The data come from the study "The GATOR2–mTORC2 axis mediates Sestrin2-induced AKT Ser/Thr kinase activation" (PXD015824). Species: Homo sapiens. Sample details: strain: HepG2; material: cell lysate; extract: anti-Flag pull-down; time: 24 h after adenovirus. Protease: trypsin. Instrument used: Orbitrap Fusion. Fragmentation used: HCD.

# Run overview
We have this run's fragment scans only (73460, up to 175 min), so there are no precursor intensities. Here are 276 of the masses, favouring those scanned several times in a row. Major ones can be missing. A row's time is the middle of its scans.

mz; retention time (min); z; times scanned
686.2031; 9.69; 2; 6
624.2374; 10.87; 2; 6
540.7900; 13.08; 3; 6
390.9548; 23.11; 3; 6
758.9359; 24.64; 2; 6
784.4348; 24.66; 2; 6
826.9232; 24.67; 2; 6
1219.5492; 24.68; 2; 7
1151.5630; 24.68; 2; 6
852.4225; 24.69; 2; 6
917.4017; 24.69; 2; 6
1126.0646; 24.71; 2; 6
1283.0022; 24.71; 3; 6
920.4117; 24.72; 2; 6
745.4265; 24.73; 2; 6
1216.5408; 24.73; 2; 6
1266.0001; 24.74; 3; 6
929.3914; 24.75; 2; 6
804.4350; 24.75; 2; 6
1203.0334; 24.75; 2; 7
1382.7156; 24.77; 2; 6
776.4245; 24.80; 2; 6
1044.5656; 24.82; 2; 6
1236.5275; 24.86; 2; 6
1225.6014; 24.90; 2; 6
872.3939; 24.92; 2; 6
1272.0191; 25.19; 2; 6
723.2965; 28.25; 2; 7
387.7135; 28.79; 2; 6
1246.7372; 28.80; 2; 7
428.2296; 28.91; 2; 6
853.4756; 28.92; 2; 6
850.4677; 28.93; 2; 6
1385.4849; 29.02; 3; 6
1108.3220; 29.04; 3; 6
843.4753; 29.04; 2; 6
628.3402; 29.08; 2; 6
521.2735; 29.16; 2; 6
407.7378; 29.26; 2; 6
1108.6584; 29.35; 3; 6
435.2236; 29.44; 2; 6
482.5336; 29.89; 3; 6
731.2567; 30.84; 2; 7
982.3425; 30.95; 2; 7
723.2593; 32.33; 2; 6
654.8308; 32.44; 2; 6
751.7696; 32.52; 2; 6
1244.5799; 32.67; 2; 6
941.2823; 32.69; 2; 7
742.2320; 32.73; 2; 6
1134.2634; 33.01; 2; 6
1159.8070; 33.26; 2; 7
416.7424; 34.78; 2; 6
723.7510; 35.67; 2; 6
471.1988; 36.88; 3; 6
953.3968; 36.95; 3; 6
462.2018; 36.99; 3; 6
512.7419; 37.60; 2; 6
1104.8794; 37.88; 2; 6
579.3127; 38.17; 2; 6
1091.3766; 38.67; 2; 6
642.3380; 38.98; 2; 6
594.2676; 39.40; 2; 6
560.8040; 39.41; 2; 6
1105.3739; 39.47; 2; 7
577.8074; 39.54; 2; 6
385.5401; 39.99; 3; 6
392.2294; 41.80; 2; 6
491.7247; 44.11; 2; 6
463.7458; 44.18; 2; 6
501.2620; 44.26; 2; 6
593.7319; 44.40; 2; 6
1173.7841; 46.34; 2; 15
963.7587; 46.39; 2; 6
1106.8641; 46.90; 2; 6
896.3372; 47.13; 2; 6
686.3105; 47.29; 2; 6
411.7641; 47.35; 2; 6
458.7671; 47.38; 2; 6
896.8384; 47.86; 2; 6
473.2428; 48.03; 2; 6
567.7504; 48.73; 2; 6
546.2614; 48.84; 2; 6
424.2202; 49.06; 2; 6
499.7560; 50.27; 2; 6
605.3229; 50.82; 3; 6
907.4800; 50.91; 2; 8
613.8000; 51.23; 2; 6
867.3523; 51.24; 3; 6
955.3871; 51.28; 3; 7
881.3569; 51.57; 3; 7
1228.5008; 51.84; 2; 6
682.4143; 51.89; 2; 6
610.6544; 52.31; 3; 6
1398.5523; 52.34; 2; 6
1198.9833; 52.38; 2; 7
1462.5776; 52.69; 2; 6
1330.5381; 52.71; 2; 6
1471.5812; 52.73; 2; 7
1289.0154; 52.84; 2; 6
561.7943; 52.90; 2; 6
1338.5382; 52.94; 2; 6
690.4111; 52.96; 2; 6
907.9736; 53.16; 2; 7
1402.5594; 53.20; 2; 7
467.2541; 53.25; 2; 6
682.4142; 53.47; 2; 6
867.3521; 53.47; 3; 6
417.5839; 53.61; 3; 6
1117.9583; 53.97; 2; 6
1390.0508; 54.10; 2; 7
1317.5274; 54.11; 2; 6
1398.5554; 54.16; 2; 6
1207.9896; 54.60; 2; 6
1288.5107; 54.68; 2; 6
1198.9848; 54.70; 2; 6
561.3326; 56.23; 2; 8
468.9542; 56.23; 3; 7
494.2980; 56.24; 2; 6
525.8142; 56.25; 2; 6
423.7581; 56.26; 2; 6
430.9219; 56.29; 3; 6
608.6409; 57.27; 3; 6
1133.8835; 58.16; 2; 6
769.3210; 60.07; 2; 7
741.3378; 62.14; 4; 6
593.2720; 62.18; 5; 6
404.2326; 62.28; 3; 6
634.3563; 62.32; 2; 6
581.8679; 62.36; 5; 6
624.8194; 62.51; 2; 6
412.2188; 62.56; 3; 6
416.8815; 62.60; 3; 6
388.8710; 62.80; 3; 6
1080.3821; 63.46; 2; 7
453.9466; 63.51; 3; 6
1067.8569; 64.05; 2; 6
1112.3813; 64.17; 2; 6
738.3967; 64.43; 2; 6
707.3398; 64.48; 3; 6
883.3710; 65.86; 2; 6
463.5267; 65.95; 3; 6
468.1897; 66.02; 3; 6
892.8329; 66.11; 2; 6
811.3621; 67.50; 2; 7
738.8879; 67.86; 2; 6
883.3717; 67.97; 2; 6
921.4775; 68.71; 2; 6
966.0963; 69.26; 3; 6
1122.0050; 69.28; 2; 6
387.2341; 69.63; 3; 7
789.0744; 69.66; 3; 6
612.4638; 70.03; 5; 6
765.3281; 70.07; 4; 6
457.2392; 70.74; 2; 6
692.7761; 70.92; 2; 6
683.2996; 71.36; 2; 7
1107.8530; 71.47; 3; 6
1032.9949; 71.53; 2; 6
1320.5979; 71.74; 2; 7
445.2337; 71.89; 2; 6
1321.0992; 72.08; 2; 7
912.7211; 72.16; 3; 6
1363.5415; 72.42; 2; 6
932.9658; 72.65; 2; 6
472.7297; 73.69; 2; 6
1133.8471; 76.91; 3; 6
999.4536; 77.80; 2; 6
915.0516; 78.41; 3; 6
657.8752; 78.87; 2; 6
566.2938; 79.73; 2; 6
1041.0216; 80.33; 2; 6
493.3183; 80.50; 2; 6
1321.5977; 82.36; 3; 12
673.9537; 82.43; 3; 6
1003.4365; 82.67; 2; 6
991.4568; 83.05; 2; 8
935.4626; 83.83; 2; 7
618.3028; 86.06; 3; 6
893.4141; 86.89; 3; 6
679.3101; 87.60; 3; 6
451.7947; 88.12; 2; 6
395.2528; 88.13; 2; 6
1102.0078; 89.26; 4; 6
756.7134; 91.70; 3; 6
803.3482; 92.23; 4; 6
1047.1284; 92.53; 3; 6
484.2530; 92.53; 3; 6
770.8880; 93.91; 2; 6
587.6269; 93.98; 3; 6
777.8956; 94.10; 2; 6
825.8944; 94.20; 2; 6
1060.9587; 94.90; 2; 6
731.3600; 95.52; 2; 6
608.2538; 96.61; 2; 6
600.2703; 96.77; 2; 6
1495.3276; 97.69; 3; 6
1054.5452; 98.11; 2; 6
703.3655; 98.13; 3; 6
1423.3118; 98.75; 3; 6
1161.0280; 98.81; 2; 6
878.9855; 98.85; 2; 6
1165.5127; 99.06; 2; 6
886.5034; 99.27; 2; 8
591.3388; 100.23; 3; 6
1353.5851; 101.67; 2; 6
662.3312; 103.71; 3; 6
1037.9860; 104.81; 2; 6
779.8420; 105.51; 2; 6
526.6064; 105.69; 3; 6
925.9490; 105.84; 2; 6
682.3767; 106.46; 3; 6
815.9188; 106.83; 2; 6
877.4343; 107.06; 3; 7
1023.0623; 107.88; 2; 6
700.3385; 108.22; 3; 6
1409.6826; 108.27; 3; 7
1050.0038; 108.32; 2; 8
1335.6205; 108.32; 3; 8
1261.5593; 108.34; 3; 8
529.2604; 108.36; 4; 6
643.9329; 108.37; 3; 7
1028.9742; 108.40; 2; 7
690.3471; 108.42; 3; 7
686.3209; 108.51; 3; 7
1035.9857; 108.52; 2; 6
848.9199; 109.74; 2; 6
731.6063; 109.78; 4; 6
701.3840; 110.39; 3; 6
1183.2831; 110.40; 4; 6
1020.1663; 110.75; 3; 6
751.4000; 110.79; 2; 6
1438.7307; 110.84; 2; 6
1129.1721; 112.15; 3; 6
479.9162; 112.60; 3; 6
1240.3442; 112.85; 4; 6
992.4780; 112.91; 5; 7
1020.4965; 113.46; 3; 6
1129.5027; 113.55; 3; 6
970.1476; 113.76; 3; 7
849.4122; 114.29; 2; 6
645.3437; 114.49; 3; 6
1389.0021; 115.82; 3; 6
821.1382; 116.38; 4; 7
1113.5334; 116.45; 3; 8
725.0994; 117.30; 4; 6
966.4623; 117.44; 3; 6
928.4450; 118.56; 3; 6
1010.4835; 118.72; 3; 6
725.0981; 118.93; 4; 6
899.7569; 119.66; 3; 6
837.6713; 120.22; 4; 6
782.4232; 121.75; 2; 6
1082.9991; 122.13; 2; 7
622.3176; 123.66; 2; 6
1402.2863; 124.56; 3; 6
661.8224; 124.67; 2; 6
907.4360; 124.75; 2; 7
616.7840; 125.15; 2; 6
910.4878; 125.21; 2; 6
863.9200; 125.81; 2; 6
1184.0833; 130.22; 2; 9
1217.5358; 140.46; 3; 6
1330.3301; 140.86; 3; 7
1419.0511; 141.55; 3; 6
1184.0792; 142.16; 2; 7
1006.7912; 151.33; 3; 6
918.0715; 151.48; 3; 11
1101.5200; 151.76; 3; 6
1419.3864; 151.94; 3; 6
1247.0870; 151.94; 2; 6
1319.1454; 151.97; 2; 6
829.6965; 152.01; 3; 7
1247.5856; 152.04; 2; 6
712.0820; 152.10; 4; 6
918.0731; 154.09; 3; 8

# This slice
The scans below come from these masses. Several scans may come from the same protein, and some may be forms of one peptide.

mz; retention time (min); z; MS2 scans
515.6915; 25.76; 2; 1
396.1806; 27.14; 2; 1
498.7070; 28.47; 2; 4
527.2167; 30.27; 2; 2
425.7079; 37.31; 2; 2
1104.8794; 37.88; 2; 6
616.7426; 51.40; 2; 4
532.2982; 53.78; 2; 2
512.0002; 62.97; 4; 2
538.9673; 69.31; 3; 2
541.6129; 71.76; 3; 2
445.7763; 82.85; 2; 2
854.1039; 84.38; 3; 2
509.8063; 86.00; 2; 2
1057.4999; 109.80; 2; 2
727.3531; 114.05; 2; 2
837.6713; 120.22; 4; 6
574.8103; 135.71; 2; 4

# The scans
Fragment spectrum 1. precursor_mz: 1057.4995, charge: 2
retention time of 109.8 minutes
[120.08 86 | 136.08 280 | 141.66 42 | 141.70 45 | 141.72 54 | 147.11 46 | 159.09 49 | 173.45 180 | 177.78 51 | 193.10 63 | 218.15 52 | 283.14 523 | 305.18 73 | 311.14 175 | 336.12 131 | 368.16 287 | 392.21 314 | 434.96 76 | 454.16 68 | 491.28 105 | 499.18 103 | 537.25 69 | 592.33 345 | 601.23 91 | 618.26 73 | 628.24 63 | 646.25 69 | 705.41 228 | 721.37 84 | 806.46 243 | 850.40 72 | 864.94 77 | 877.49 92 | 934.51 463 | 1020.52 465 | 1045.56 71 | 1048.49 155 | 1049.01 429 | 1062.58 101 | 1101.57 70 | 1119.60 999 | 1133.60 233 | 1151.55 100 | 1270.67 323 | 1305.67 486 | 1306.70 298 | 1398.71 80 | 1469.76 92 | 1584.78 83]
Proposed peptide: no confident match

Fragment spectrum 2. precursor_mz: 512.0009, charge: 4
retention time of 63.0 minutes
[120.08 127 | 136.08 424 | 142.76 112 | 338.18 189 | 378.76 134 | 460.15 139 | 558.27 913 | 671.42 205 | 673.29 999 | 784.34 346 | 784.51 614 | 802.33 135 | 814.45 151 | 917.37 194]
Proposed peptide: KKPGIFIPSC(+57.02)DEDGYYR
Est. probability: 0.90
Not ruled out: none close
Fragment annotation: 120.08 -> Imm-F, 136.08 -> Imm-Y, 338.18 -> y2+, 460.15 -> int. PSC(+57.02)D, 558.27 -> y4+, 671.42 -> b6+, 673.29 -> y5+, 784.34 -> y6-H2O+, 784.51 -> b7+, 802.33 -> y6+, 917.37 -> y7+

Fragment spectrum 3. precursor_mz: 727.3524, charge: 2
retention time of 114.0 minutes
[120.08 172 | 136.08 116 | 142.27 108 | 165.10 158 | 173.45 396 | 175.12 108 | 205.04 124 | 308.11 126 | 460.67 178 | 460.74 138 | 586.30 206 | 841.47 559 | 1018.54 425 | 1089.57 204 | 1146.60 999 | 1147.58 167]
Proposed peptide: FC(+57.02)GAGYLVYFTR
Est. probability: 0.90
Not ruled out: none close
Fragment annotation: 120.08 -> Imm-F, 136.08 -> Imm-Y, 175.12 -> y1+, 308.11 -> b2+, 586.30 -> y4+, 1018.54 -> y8+, 1089.57 -> y9+, 1146.60 -> y10+

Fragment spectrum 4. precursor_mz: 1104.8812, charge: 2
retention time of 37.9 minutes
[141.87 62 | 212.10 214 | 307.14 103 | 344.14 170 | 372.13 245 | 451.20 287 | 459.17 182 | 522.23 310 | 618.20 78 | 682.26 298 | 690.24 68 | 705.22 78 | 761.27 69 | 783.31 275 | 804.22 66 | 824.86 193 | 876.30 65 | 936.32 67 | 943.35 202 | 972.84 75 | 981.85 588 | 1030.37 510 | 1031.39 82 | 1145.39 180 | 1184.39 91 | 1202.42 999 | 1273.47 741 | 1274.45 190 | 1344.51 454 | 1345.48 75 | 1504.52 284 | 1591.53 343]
Proposed peptide: MDPNC(+57.02)SC(+57.02)AAGDSC(+57.02)TC(+57.02)AGSC(+57.02)K
Est. probability: 0.99
Not ruled out: none close
Fragment annotation: 212.10 -> int. PN, 307.14 -> y2+, 372.13 -> int. PNC(+57.02), 451.20 -> y4+, 459.17 -> int. PNC(+57.02)S, 522.23 -> y5+, 618.20 -> b5+, 682.26 -> y6+, 783.31 -> y7+, 876.30 -> y16++, 936.32 -> b8+, 943.35 -> y8+, 972.84 -> y18-H2O++, 981.85 -> y18++, 1030.37 -> y9+, 1145.39 -> y10+, 1184.39 -> y11-H2O+, 1202.42 -> y11+, 1273.47 -> y12+, 1344.51 -> y13+, 1504.52 -> y14+

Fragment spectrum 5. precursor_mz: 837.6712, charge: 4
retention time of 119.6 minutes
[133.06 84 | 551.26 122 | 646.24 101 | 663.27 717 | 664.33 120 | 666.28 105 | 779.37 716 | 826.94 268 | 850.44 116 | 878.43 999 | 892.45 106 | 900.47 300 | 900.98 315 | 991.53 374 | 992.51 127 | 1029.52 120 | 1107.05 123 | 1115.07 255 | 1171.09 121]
Proposed peptide: unidentified

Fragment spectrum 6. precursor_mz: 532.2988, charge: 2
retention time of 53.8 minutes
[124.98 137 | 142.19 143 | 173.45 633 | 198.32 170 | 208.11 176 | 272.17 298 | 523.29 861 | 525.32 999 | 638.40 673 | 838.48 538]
Proposed peptide: QPAELGPVPR
Est. probability: 0.90
Not ruled out: none close
Fragment annotation: 208.11 -> b2-H2O+, 272.17 -> y2+, 523.29 -> parent-H2O++, 525.32 -> y5+, 638.40 -> y6+, 838.48 -> y8+

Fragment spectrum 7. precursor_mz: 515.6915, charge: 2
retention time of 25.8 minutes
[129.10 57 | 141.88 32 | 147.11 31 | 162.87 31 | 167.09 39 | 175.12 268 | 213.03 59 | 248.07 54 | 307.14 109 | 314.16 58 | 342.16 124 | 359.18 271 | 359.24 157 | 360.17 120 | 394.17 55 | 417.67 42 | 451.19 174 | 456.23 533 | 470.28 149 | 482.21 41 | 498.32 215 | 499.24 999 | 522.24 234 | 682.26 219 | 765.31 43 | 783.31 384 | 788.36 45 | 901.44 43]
Compared with scan 4, this peptide measures about 1178.38 Da lighter. Shared peaks include that scan's y2+, y4+, y5+, y6+ and y7+.
Proposed peptide: SC(+57.02)TC(+57.02)AGSC(+57.02)K
Est. probability: 0.99
Not ruled out: none close
Fragment annotation: 129.10 -> y1-H2O+, 147.11 -> y1+, 248.07 -> b2+, 307.14 -> y2+, 394.17 -> y3+, 451.19 -> y4+, 522.24 -> y5+, 682.26 -> y6+, 765.31 -> y7-H2O+, 783.31 -> y7+

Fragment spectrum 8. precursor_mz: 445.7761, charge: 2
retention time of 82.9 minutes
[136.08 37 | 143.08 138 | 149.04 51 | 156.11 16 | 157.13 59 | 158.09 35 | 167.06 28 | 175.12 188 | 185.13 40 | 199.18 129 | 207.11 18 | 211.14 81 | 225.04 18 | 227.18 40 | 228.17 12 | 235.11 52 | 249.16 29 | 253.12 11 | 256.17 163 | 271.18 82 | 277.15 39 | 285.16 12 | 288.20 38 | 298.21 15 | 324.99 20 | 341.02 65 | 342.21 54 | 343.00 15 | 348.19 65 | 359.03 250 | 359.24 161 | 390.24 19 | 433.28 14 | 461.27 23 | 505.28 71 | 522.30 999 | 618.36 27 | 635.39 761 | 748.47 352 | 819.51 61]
Proposed peptide: AALLYALR
Est. probability: 0.99
Not ruled out: none close
Fragment annotation: 136.08 -> Imm-Y, 143.08 -> b2+, 157.13 -> int. AL-CO, 158.09 -> y1-NH3+, 175.12 -> y1+, 185.13 -> int. AL, 199.18 -> int. LL-CO, 207.11 -> int. YA-CO, 227.18 -> int. LL, 228.17 -> a3+, 235.11 -> int. YA, 249.16 -> int. LY-CO, 256.17 -> b3+, 271.18 -> y2-NH3+, 277.15 -> int. LY, 288.20 -> y2+, 298.21 -> int. ALL, 342.21 -> y3-NH3+, 348.19 -> int. LYA, 359.24 -> y3+, 390.24 -> int. LLY, 505.28 -> y4-NH3+, 522.30 -> y4+, 618.36 -> y5-NH3+, 635.39 -> y5+, 748.47 -> y6+, 819.51 -> y7+

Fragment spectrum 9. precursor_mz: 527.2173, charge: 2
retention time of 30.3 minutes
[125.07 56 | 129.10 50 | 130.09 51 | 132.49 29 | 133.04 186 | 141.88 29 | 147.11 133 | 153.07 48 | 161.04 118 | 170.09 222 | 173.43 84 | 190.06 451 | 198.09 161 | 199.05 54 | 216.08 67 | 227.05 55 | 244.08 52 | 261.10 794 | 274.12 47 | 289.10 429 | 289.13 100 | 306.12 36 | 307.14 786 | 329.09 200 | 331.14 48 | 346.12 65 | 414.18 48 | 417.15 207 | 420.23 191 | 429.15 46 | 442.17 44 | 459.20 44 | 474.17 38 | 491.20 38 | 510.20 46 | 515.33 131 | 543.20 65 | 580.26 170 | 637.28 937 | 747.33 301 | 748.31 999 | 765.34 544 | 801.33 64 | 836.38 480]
Proposed peptide: (+57.02)-C(+57.02)AQGC(+57.02)IC(+57.02)K
Est. probability: 0.75
Not ruled out: none close
Fragment annotation: 129.10 -> y1-H2O+, 130.09 -> y1-NH3+, 133.04 -> Imm-C(cam), 147.11 -> y1+, 190.06 -> a1+, 261.10 -> a2+, 274.12 -> int. C(+57.02)I, 289.10 -> b2+, 289.13 -> y2-H2O+, 307.14 -> y2+, 331.14 -> int. GC(+57.02)I, 346.12 -> int. QGC(+57.02), 417.15 -> b3+, 420.23 -> y3+, 459.20 -> int. QGC(+57.02)I, 474.17 -> b4+, 580.26 -> y4+, 637.28 -> y5+, 748.31 -> y6-NH3+, 765.34 -> y6+, 836.38 -> y7+

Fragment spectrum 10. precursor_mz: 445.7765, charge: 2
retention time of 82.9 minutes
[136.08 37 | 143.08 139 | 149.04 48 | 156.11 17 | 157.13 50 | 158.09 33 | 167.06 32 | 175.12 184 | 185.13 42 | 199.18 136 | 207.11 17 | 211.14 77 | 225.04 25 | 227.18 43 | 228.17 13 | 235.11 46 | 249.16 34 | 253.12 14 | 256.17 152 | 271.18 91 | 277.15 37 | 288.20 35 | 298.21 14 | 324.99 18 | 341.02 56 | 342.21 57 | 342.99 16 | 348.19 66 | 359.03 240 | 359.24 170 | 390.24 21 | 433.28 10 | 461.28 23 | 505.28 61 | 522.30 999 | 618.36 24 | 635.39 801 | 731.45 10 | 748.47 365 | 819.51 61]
The same precursor as scan 8 and at about the same time. Recurring here: that scan's b3+, y1+, y2+, y3+, y4+, y5+, y6+ and y7+.
Proposed peptide: AALLYALR
Est. probability: 0.99
Not ruled out: none close
Fragment annotation: 136.08 -> Imm-Y, 143.08 -> b2+, 157.13 -> int. AL-CO, 158.09 -> y1-NH3+, 175.12 -> y1+, 185.13 -> int. AL, 199.18 -> int. LL-CO, 207.11 -> int. YA-CO, 227.18 -> int. LL, 228.17 -> a3+, 235.11 -> int. YA, 249.16 -> int. LY-CO, 256.17 -> b3+, 271.18 -> y2-NH3+, 277.15 -> int. LY, 288.20 -> y2+, 298.21 -> int. ALL, 342.21 -> y3-NH3+, 348.19 -> int. LYA, 359.24 -> y3+, 390.24 -> int. LLY, 461.28 -> int. ALLY, 505.28 -> y4-NH3+, 522.30 -> y4+, 618.36 -> y5-NH3+, 635.39 -> y5+, 731.45 -> y6-NH3+, 748.47 -> y6+, 819.51 -> y7+

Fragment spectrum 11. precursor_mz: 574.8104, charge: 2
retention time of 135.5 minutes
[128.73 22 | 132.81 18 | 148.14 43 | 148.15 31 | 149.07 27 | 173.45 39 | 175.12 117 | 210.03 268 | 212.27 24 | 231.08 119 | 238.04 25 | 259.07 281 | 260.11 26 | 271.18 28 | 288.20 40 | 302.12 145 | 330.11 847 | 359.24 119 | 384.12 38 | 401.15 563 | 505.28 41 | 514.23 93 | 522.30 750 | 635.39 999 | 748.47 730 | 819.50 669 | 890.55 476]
Relative to scan 10, the neutral mass is about 258.07 Da heavier. The peaks in common include that scan's y1+, y2+, y3+, y4+, y5+, y6+ and y7+. Shifted by that mass: scan 10's b2+ to 401.15 (b4+ here), b3+ to 514.23 (b5+ here).
Proposed peptide: M(+15.99)Q(-17.03)AALLYALR
Est. probability: 0.90
Not ruled out: none close
Fragment annotation: 175.12 -> y1+, 231.08 -> a2+, 259.07 -> b2+, 271.18 -> y2-NH3+, 288.20 -> y2+, 302.12 -> a3+, 330.11 -> b3+, 359.24 -> y3+, 384.12 -> b4-NH3+, 401.15 -> b4+, 505.28 -> y4-NH3+, 514.23 -> b5+, 522.30 -> y4+, 635.39 -> y5+, 748.47 -> y6+, 819.50 -> y7+, 890.55 -> y8+

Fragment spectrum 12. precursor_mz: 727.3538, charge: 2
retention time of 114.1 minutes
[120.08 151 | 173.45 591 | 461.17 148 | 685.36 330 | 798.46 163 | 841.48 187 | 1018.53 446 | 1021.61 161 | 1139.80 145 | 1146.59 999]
Proposed peptide: FC(+57.02)GAGYLVYFTR
Est. probability: 0.85
Not ruled out: none close
Fragment annotation: 120.08 -> Imm-F, 685.36 -> y5+, 798.46 -> y6+, 1018.53 -> y8+, 1146.59 -> y10+

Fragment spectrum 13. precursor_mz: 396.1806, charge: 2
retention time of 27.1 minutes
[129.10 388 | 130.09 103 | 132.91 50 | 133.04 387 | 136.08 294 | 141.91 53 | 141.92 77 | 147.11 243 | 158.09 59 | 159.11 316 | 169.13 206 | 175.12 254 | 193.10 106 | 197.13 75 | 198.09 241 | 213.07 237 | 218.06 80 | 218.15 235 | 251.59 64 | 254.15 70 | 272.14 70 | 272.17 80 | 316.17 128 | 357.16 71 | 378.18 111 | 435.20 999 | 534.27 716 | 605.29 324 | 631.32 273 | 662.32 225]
Proposed peptide: C(+57.02)PVGC(+57.02)AK
Est. probability: 0.99
Not ruled out: none close
Fragment annotation: 129.10 -> y1-H2O+, 130.09 -> y1-NH3+, 133.04 -> a1+, 147.11 -> y1+, 169.13 -> int. PV-CO, 197.13 -> int. PV, 218.06 -> int. GC(+57.02), 218.15 -> y2+, 254.15 -> int. PVG, 316.17 -> y6++, 357.16 -> b3+, 378.18 -> y3+, 435.20 -> y4+, 534.27 -> y5+, 631.32 -> y6+

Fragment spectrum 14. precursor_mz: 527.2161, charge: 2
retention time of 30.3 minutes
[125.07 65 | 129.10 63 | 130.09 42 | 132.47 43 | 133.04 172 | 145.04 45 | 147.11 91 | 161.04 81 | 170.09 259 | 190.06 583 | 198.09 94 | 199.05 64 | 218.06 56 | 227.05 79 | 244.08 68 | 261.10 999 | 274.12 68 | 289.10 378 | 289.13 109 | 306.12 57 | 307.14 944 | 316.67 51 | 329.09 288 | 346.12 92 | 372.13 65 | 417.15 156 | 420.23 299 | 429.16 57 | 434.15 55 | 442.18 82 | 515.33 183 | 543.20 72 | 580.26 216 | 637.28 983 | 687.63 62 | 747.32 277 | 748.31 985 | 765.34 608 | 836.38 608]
Proposed peptide: (+57.02)-C(+57.02)AQGC(+57.02)IC(+57.02)K
Est. probability: 0.90
Not ruled out: none close
Fragment annotation: 129.10 -> y1-H2O+, 130.09 -> y1-NH3+, 133.04 -> Imm-C(cam), 147.11 -> y1+, 190.06 -> a1+, 218.06 -> b1+, 261.10 -> a2+, 274.12 -> int. C(+57.02)I, 289.10 -> b2+, 289.13 -> y2-H2O+, 307.14 -> y2+, 346.12 -> int. QGC(+57.02), 417.15 -> b3+, 420.23 -> y3+, 580.26 -> y4+, 637.28 -> y5+, 748.31 -> y6-NH3+, 765.34 -> y6+, 836.38 -> y7+

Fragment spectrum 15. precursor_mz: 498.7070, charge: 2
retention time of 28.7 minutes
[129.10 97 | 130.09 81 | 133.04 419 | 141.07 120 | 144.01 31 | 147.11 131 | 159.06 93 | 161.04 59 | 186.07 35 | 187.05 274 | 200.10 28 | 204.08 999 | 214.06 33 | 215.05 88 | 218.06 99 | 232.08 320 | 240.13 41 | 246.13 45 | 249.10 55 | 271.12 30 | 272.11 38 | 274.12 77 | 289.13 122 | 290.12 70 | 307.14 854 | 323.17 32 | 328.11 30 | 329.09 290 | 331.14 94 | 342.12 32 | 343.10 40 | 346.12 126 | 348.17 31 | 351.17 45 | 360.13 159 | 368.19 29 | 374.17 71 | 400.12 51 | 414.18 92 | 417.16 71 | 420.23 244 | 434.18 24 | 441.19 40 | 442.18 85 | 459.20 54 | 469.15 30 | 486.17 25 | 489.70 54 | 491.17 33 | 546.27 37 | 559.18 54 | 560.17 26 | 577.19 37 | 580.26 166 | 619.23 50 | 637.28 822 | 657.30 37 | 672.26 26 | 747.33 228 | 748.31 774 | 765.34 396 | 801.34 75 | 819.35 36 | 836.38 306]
Against scan 14, the neutral mass is about 57.02 Da lighter. The peaks in common include scan 14's y1+, y2+, y3+, y4+, y5+, y6+ and y7+. Moved by the same mass: that scan's b2+ to 232.08, b3+ to 360.13.
Proposed peptide: C(+57.02)AQGC(+57.02)IC(+57.02)K
Est. probability: 0.99
Not ruled out: none close
Fragment annotation: 129.10 -> y1-H2O+, 130.09 -> y1-NH3+, 133.04 -> a1+, 147.11 -> y1+, 200.10 -> int. AQ, 204.08 -> a2+, 214.06 -> b2-H2O+, 218.06 -> int. GC(+57.02), 232.08 -> b2+, 246.13 -> int. C(+57.02)I-CO, 274.12 -> int. C(+57.02)I, 289.13 -> y2-H2O+, 290.12 -> y2-NH3+, 307.14 -> y2+, 331.14 -> int. GC(+57.02)I, 342.12 -> b3-H2O+, 343.10 -> b3-NH3+, 346.12 -> int. QGC(+57.02), 360.13 -> b3+, 417.16 -> b4+, 420.23 -> y3+, 459.20 -> int. QGC(+57.02)I, 489.70 -> parent-H2O++, 491.17 -> int. GC(+57.02)IC(+57.02), 559.18 -> b5-H2O+, 577.19 -> b5+, 580.26 -> y4+, 637.28 -> y5+, 672.26 -> b6-H2O+, 748.31 -> y6-NH3+, 765.34 -> y6+, 819.35 -> y7-NH3+, 836.38 -> y7+

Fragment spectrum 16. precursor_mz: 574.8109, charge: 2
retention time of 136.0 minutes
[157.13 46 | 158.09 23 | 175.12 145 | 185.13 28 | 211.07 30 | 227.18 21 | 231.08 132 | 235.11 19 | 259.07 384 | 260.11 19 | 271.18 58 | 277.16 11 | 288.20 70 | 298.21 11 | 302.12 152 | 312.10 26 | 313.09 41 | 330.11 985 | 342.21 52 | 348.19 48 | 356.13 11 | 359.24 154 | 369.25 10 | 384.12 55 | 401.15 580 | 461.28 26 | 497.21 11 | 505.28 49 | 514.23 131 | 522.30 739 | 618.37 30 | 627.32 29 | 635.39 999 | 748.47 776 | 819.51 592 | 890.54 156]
Same precursor as scan 11 and at about the same time. The peaks in common include scan 11's y1+, y2+, y3+, y4+, y5+, y6+, y7+ and y8+.
Proposed peptide: M(+15.99)Q(-17.03)AALLYALR
Est. probability: 0.90
Not ruled out: none close
Fragment annotation: 157.13 -> int. AL-CO, 158.09 -> y1-NH3+, 175.12 -> y1+, 185.13 -> int. AL, 227.18 -> int. LL, 231.08 -> a2+, 235.11 -> int. YA, 259.07 -> b2+, 271.18 -> y2-NH3+, 277.16 -> int. LY, 288.20 -> y2+, 298.21 -> int. ALL, 302.12 -> a3+, 312.10 -> b3-H2O+, 313.09 -> b3-NH3+, 330.11 -> b3+, 342.21 -> y3-NH3+, 348.19 -> int. LYA, 359.24 -> y3+, 369.25 -> int. AALL, 384.12 -> b4-NH3+, 401.15 -> b4+, 461.28 -> int. ALLY, 497.21 -> b5-NH3+, 505.28 -> y4-NH3+, 514.23 -> b5+, 522.30 -> y4+, 627.32 -> b6+, 635.39 -> y5+, 748.47 -> y6+, 819.51 -> y7+, 890.54 -> y8+

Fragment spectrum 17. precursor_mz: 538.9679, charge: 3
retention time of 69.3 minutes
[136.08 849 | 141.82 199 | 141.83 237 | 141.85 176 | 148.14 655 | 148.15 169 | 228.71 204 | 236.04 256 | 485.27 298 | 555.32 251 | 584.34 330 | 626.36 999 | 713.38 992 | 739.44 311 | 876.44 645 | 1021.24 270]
Proposed peptide: KPSTAVEYLAAHLSK
Est. probability: 0.90
Not ruled out: none close
Fragment annotation: 136.08 -> Imm-Y, 485.27 -> b5+, 555.32 -> y5+, 584.34 -> b6+, 626.36 -> y6+, 713.38 -> b7+, 739.44 -> y7+, 876.44 -> b8+

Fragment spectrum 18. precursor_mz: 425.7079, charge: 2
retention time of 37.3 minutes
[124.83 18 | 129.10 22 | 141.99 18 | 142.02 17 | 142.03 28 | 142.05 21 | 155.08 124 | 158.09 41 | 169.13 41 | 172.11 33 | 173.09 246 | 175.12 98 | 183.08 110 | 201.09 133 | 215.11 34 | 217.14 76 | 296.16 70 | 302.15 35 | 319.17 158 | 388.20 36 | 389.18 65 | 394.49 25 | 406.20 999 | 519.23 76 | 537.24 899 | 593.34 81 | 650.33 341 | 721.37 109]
Proposed peptide: EALAM(+15.99)GSR
Est. probability: 0.95
Not ruled out: none close
Fragment annotation: 158.09 -> y1-NH3+, 173.09 -> a2+, 175.12 -> y1+, 183.08 -> b2-H2O+, 201.09 -> b2+, 296.16 -> b3-H2O+, 302.15 -> y3-NH3+, 319.17 -> y3+, 519.23 -> y5-H2O+, 537.24 -> y5+, 650.33 -> y6+, 721.37 -> y7+

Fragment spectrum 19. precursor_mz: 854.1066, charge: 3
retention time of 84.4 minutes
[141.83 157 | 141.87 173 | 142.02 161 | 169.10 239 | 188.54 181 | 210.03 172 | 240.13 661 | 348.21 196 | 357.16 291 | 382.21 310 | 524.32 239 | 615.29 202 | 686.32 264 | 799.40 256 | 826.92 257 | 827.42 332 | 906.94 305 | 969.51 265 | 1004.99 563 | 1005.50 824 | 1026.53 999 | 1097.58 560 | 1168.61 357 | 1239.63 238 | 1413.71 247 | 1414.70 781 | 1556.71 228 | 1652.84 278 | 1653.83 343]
Proposed peptide: GLPAAAAPVC(+57.02)P(+15.99)AASAAAAGGILASEHSR
Est. probability: 0.30
Not ruled out: none close
Fragment annotation: 169.10 -> int. PA, 240.13 -> int. PAA, 357.16 -> int. PVC(+57.02), 382.21 -> int. PAAAA, 615.29 -> y5+, 686.32 -> y6+, 799.40 -> y7+, 826.92 -> y18++, 827.42 -> y18++ iso1, 906.94 -> y19++, 969.51 -> y9+, 1004.99 -> y21++, 1005.50 -> y21++ iso1, 1026.53 -> y10+, 1097.58 -> y11+, 1168.61 -> y12+, 1239.63 -> y13+, 1652.84 -> y18+

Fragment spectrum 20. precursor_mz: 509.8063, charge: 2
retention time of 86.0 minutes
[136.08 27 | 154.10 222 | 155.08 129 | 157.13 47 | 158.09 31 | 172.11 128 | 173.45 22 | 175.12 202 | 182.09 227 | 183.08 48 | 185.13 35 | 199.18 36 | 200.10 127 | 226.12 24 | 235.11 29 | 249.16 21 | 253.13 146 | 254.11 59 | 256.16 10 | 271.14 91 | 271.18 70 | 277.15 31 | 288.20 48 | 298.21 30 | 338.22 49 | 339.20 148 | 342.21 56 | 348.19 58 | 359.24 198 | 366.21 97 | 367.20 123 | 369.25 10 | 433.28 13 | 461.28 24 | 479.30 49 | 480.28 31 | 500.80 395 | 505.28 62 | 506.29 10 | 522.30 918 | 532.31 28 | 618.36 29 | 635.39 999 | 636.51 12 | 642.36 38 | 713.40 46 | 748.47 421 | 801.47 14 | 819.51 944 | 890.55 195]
Against scan 10, the neutral mass is about 128.06 Da heavier. The peaks in common include that scan's y1+, y2+, y3+, y4+, y5+, y6+ and y7+. Shifted by that mass: scan 10's b2+ to 271.14 (b3+ here).
Proposed peptide: QAALLYALR
Est. probability: 0.99
Not ruled out: none close
Fragment annotation: 136.08 -> Imm-Y, 157.13 -> int. AL-CO, 158.09 -> y1-NH3+, 172.11 -> a2+, 175.12 -> y1+, 182.09 -> b2-H2O+, 183.08 -> b2-NH3+, 185.13 -> int. AL, 200.10 -> b2+, 235.11 -> int. YA, 249.16 -> int. LY-CO, 253.13 -> b3-H2O+, 254.11 -> b3-NH3+, 256.16 -> int. AAL, 271.14 -> b3+, 271.18 -> y2-NH3+, 277.15 -> int. LY, 288.20 -> y2+, 298.21 -> int. ALL, 342.21 -> y3-NH3+, 348.19 -> int. LYA, 359.24 -> y3+, 366.21 -> b4-H2O+, 367.20 -> b4-NH3+, 369.25 -> int. AALL, 461.28 -> int. ALLY, 479.30 -> b5-H2O+, 480.28 -> b5-NH3+, 500.80 -> parent-H2O++, 505.28 -> y4-NH3+, 522.30 -> y4+, 618.36 -> y5-NH3+, 635.39 -> y5+, 642.36 -> b6-H2O+, 713.40 -> b7-H2O+, 748.47 -> y6+, 819.51 -> y7+, 890.55 -> y8+

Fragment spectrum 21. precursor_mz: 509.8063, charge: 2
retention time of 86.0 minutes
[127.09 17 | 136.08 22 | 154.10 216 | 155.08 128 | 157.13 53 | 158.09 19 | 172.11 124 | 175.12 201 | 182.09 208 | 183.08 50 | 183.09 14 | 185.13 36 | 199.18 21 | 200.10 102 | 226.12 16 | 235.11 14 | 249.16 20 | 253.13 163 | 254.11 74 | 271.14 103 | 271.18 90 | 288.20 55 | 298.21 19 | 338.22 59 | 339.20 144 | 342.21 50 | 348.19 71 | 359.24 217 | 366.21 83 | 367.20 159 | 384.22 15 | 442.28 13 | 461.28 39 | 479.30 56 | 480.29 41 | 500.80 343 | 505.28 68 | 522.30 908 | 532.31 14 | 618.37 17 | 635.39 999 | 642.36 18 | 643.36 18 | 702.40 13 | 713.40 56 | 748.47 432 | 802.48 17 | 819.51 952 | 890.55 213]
The same precursor as scan 20 and at about the same time. Shared peaks include scan 20's y1+, y2+, y3+, y4+, y5+, y6+, y7+ and y8+.
Proposed peptide: QAALLYALR
Est. probability: 0.99
Not ruled out: none close
Fragment annotation: 136.08 -> Imm-Y, 157.13 -> int. AL-CO, 158.09 -> y1-NH3+, 172.11 -> a2+, 175.12 -> y1+, 182.09 -> b2-H2O+, 183.08 -> b2-NH3+, 185.13 -> int. AL, 200.10 -> b2+, 235.11 -> int. YA, 253.13 -> b3-H2O+, 254.11 -> b3-NH3+, 271.14 -> b3+, 271.18 -> y2-NH3+, 288.20 -> y2+, 298.21 -> int. ALL, 342.21 -> y3-NH3+, 348.19 -> int. LYA, 359.24 -> y3+, 366.21 -> b4-H2O+, 367.20 -> b4-NH3+, 384.22 -> b4+, 461.28 -> int. ALLY, 479.30 -> b5-H2O+, 500.80 -> parent-H2O++, 505.28 -> y4-NH3+, 522.30 -> y4+, 618.37 -> y5-NH3+, 635.39 -> y5+, 642.36 -> b6-H2O+, 713.40 -> b7-H2O+, 748.47 -> y6+, 802.48 -> y7-NH3+, 819.51 -> y7+, 890.55 -> y8+

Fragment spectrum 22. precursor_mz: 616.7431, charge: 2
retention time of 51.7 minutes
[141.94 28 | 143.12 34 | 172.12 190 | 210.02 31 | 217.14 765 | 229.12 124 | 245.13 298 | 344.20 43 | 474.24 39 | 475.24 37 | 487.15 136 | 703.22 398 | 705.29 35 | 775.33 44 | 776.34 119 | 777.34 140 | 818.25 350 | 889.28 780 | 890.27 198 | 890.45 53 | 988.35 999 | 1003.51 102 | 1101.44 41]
Proposed peptide: MVIASC(+57.02)DYNC(+57.02)
Est. probability: 0.55
Not ruled out: none close
Fragment annotation: 344.20 -> b3+, 777.34 -> b7+, 818.25 -> y6+, 889.28 -> y7+, 1101.44 -> y9+

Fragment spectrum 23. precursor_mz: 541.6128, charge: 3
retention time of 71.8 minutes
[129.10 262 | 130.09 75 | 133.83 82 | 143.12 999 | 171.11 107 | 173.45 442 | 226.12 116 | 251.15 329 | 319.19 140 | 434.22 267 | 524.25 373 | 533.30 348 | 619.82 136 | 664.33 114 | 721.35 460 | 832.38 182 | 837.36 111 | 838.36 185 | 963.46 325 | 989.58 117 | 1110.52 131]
Proposed peptide: GLVDKFNQGMVDTAK
Est. probability: 0.99
Not ruled out: none close
Fragment annotation: 129.10 -> y1-H2O+, 130.09 -> y1-NH3+, 143.12 -> a2+, 171.11 -> b2+, 319.19 -> y3+, 434.22 -> y4+, 533.30 -> y5+, 619.82 -> y11++, 664.33 -> y6+, 721.35 -> y7+, 832.38 -> y8-NH3+, 963.46 -> y9+, 1110.52 -> y10+

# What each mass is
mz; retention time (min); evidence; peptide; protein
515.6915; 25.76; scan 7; SC(+57.02)TC(+57.02)AGSC(+57.02)K; MT2A (or a close relative)
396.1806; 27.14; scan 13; C(+57.02)PVGC(+57.02)AK; MT2A (or a close relative)
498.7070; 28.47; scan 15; C(+57.02)AQGC(+57.02)IC(+57.02)K; MT2A (or a close relative)
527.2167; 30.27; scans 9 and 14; (+57.02)-C(+57.02)AQGC(+57.02)IC(+57.02)K; MT2A (or a close relative)
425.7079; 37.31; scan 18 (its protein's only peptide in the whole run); EALAM(+15.99)GSR; MRPL39 (rests on one peptide)
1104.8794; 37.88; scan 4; MDPNC(+57.02)SC(+57.02)AAGDSC(+57.02)TC(+57.02)AGSC(+57.02)K; MT2A
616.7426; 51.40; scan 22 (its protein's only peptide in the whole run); MVIASC(+57.02)DYNC(+57.02) (uncertain); DHX15, if the peptide is right (rests on one peptide)
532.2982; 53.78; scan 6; QPAELGPVPR; PIDD1
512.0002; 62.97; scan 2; KKPGIFIPSC(+57.02)DEDGYYR; SPOCK2
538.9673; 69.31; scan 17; KPSTAVEYLAAHLSK; WDR59
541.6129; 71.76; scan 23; GLVDKFNQGMVDTAK; CRELD2
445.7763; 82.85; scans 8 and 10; AALLYALR; SESN2
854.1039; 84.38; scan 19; GLPAAAAPVC(+57.02)P(+15.99)AASAAAAGGILASEHSR (only a guess); PIDD1, if the peptide is right
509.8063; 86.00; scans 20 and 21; QAALLYALR; SESN2
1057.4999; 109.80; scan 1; unknown; -
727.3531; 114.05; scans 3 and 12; FC(+57.02)GAGYLVYFTR; WDR59
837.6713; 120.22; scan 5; unknown; -
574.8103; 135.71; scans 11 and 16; M(+15.99)Q(-17.03)AALLYALR; SESN2

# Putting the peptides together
- Scans 3, 12 and 17: 2 peptides of GATOR2 complex protein WDR59 (WDR59, Q6PJI9). These scans cover residues 179-193 and 544-555 of its 974 residues.
- Scans 4, 7, 13, 14 and 15: 4 peptides of Metallothionein-2 (MT2A, P02795). These scans cover residues 1-20 and 37-51 of its 61 residues. 3 of the peptides could also come from a close relative. Scan 9 may belong here too.
- Scans 8, 10, 11, 16, 20 and 21: 3 peptides of Sestrin-2 (SESN2, P58004). These scans cover residues 464-473 of its 480 residues.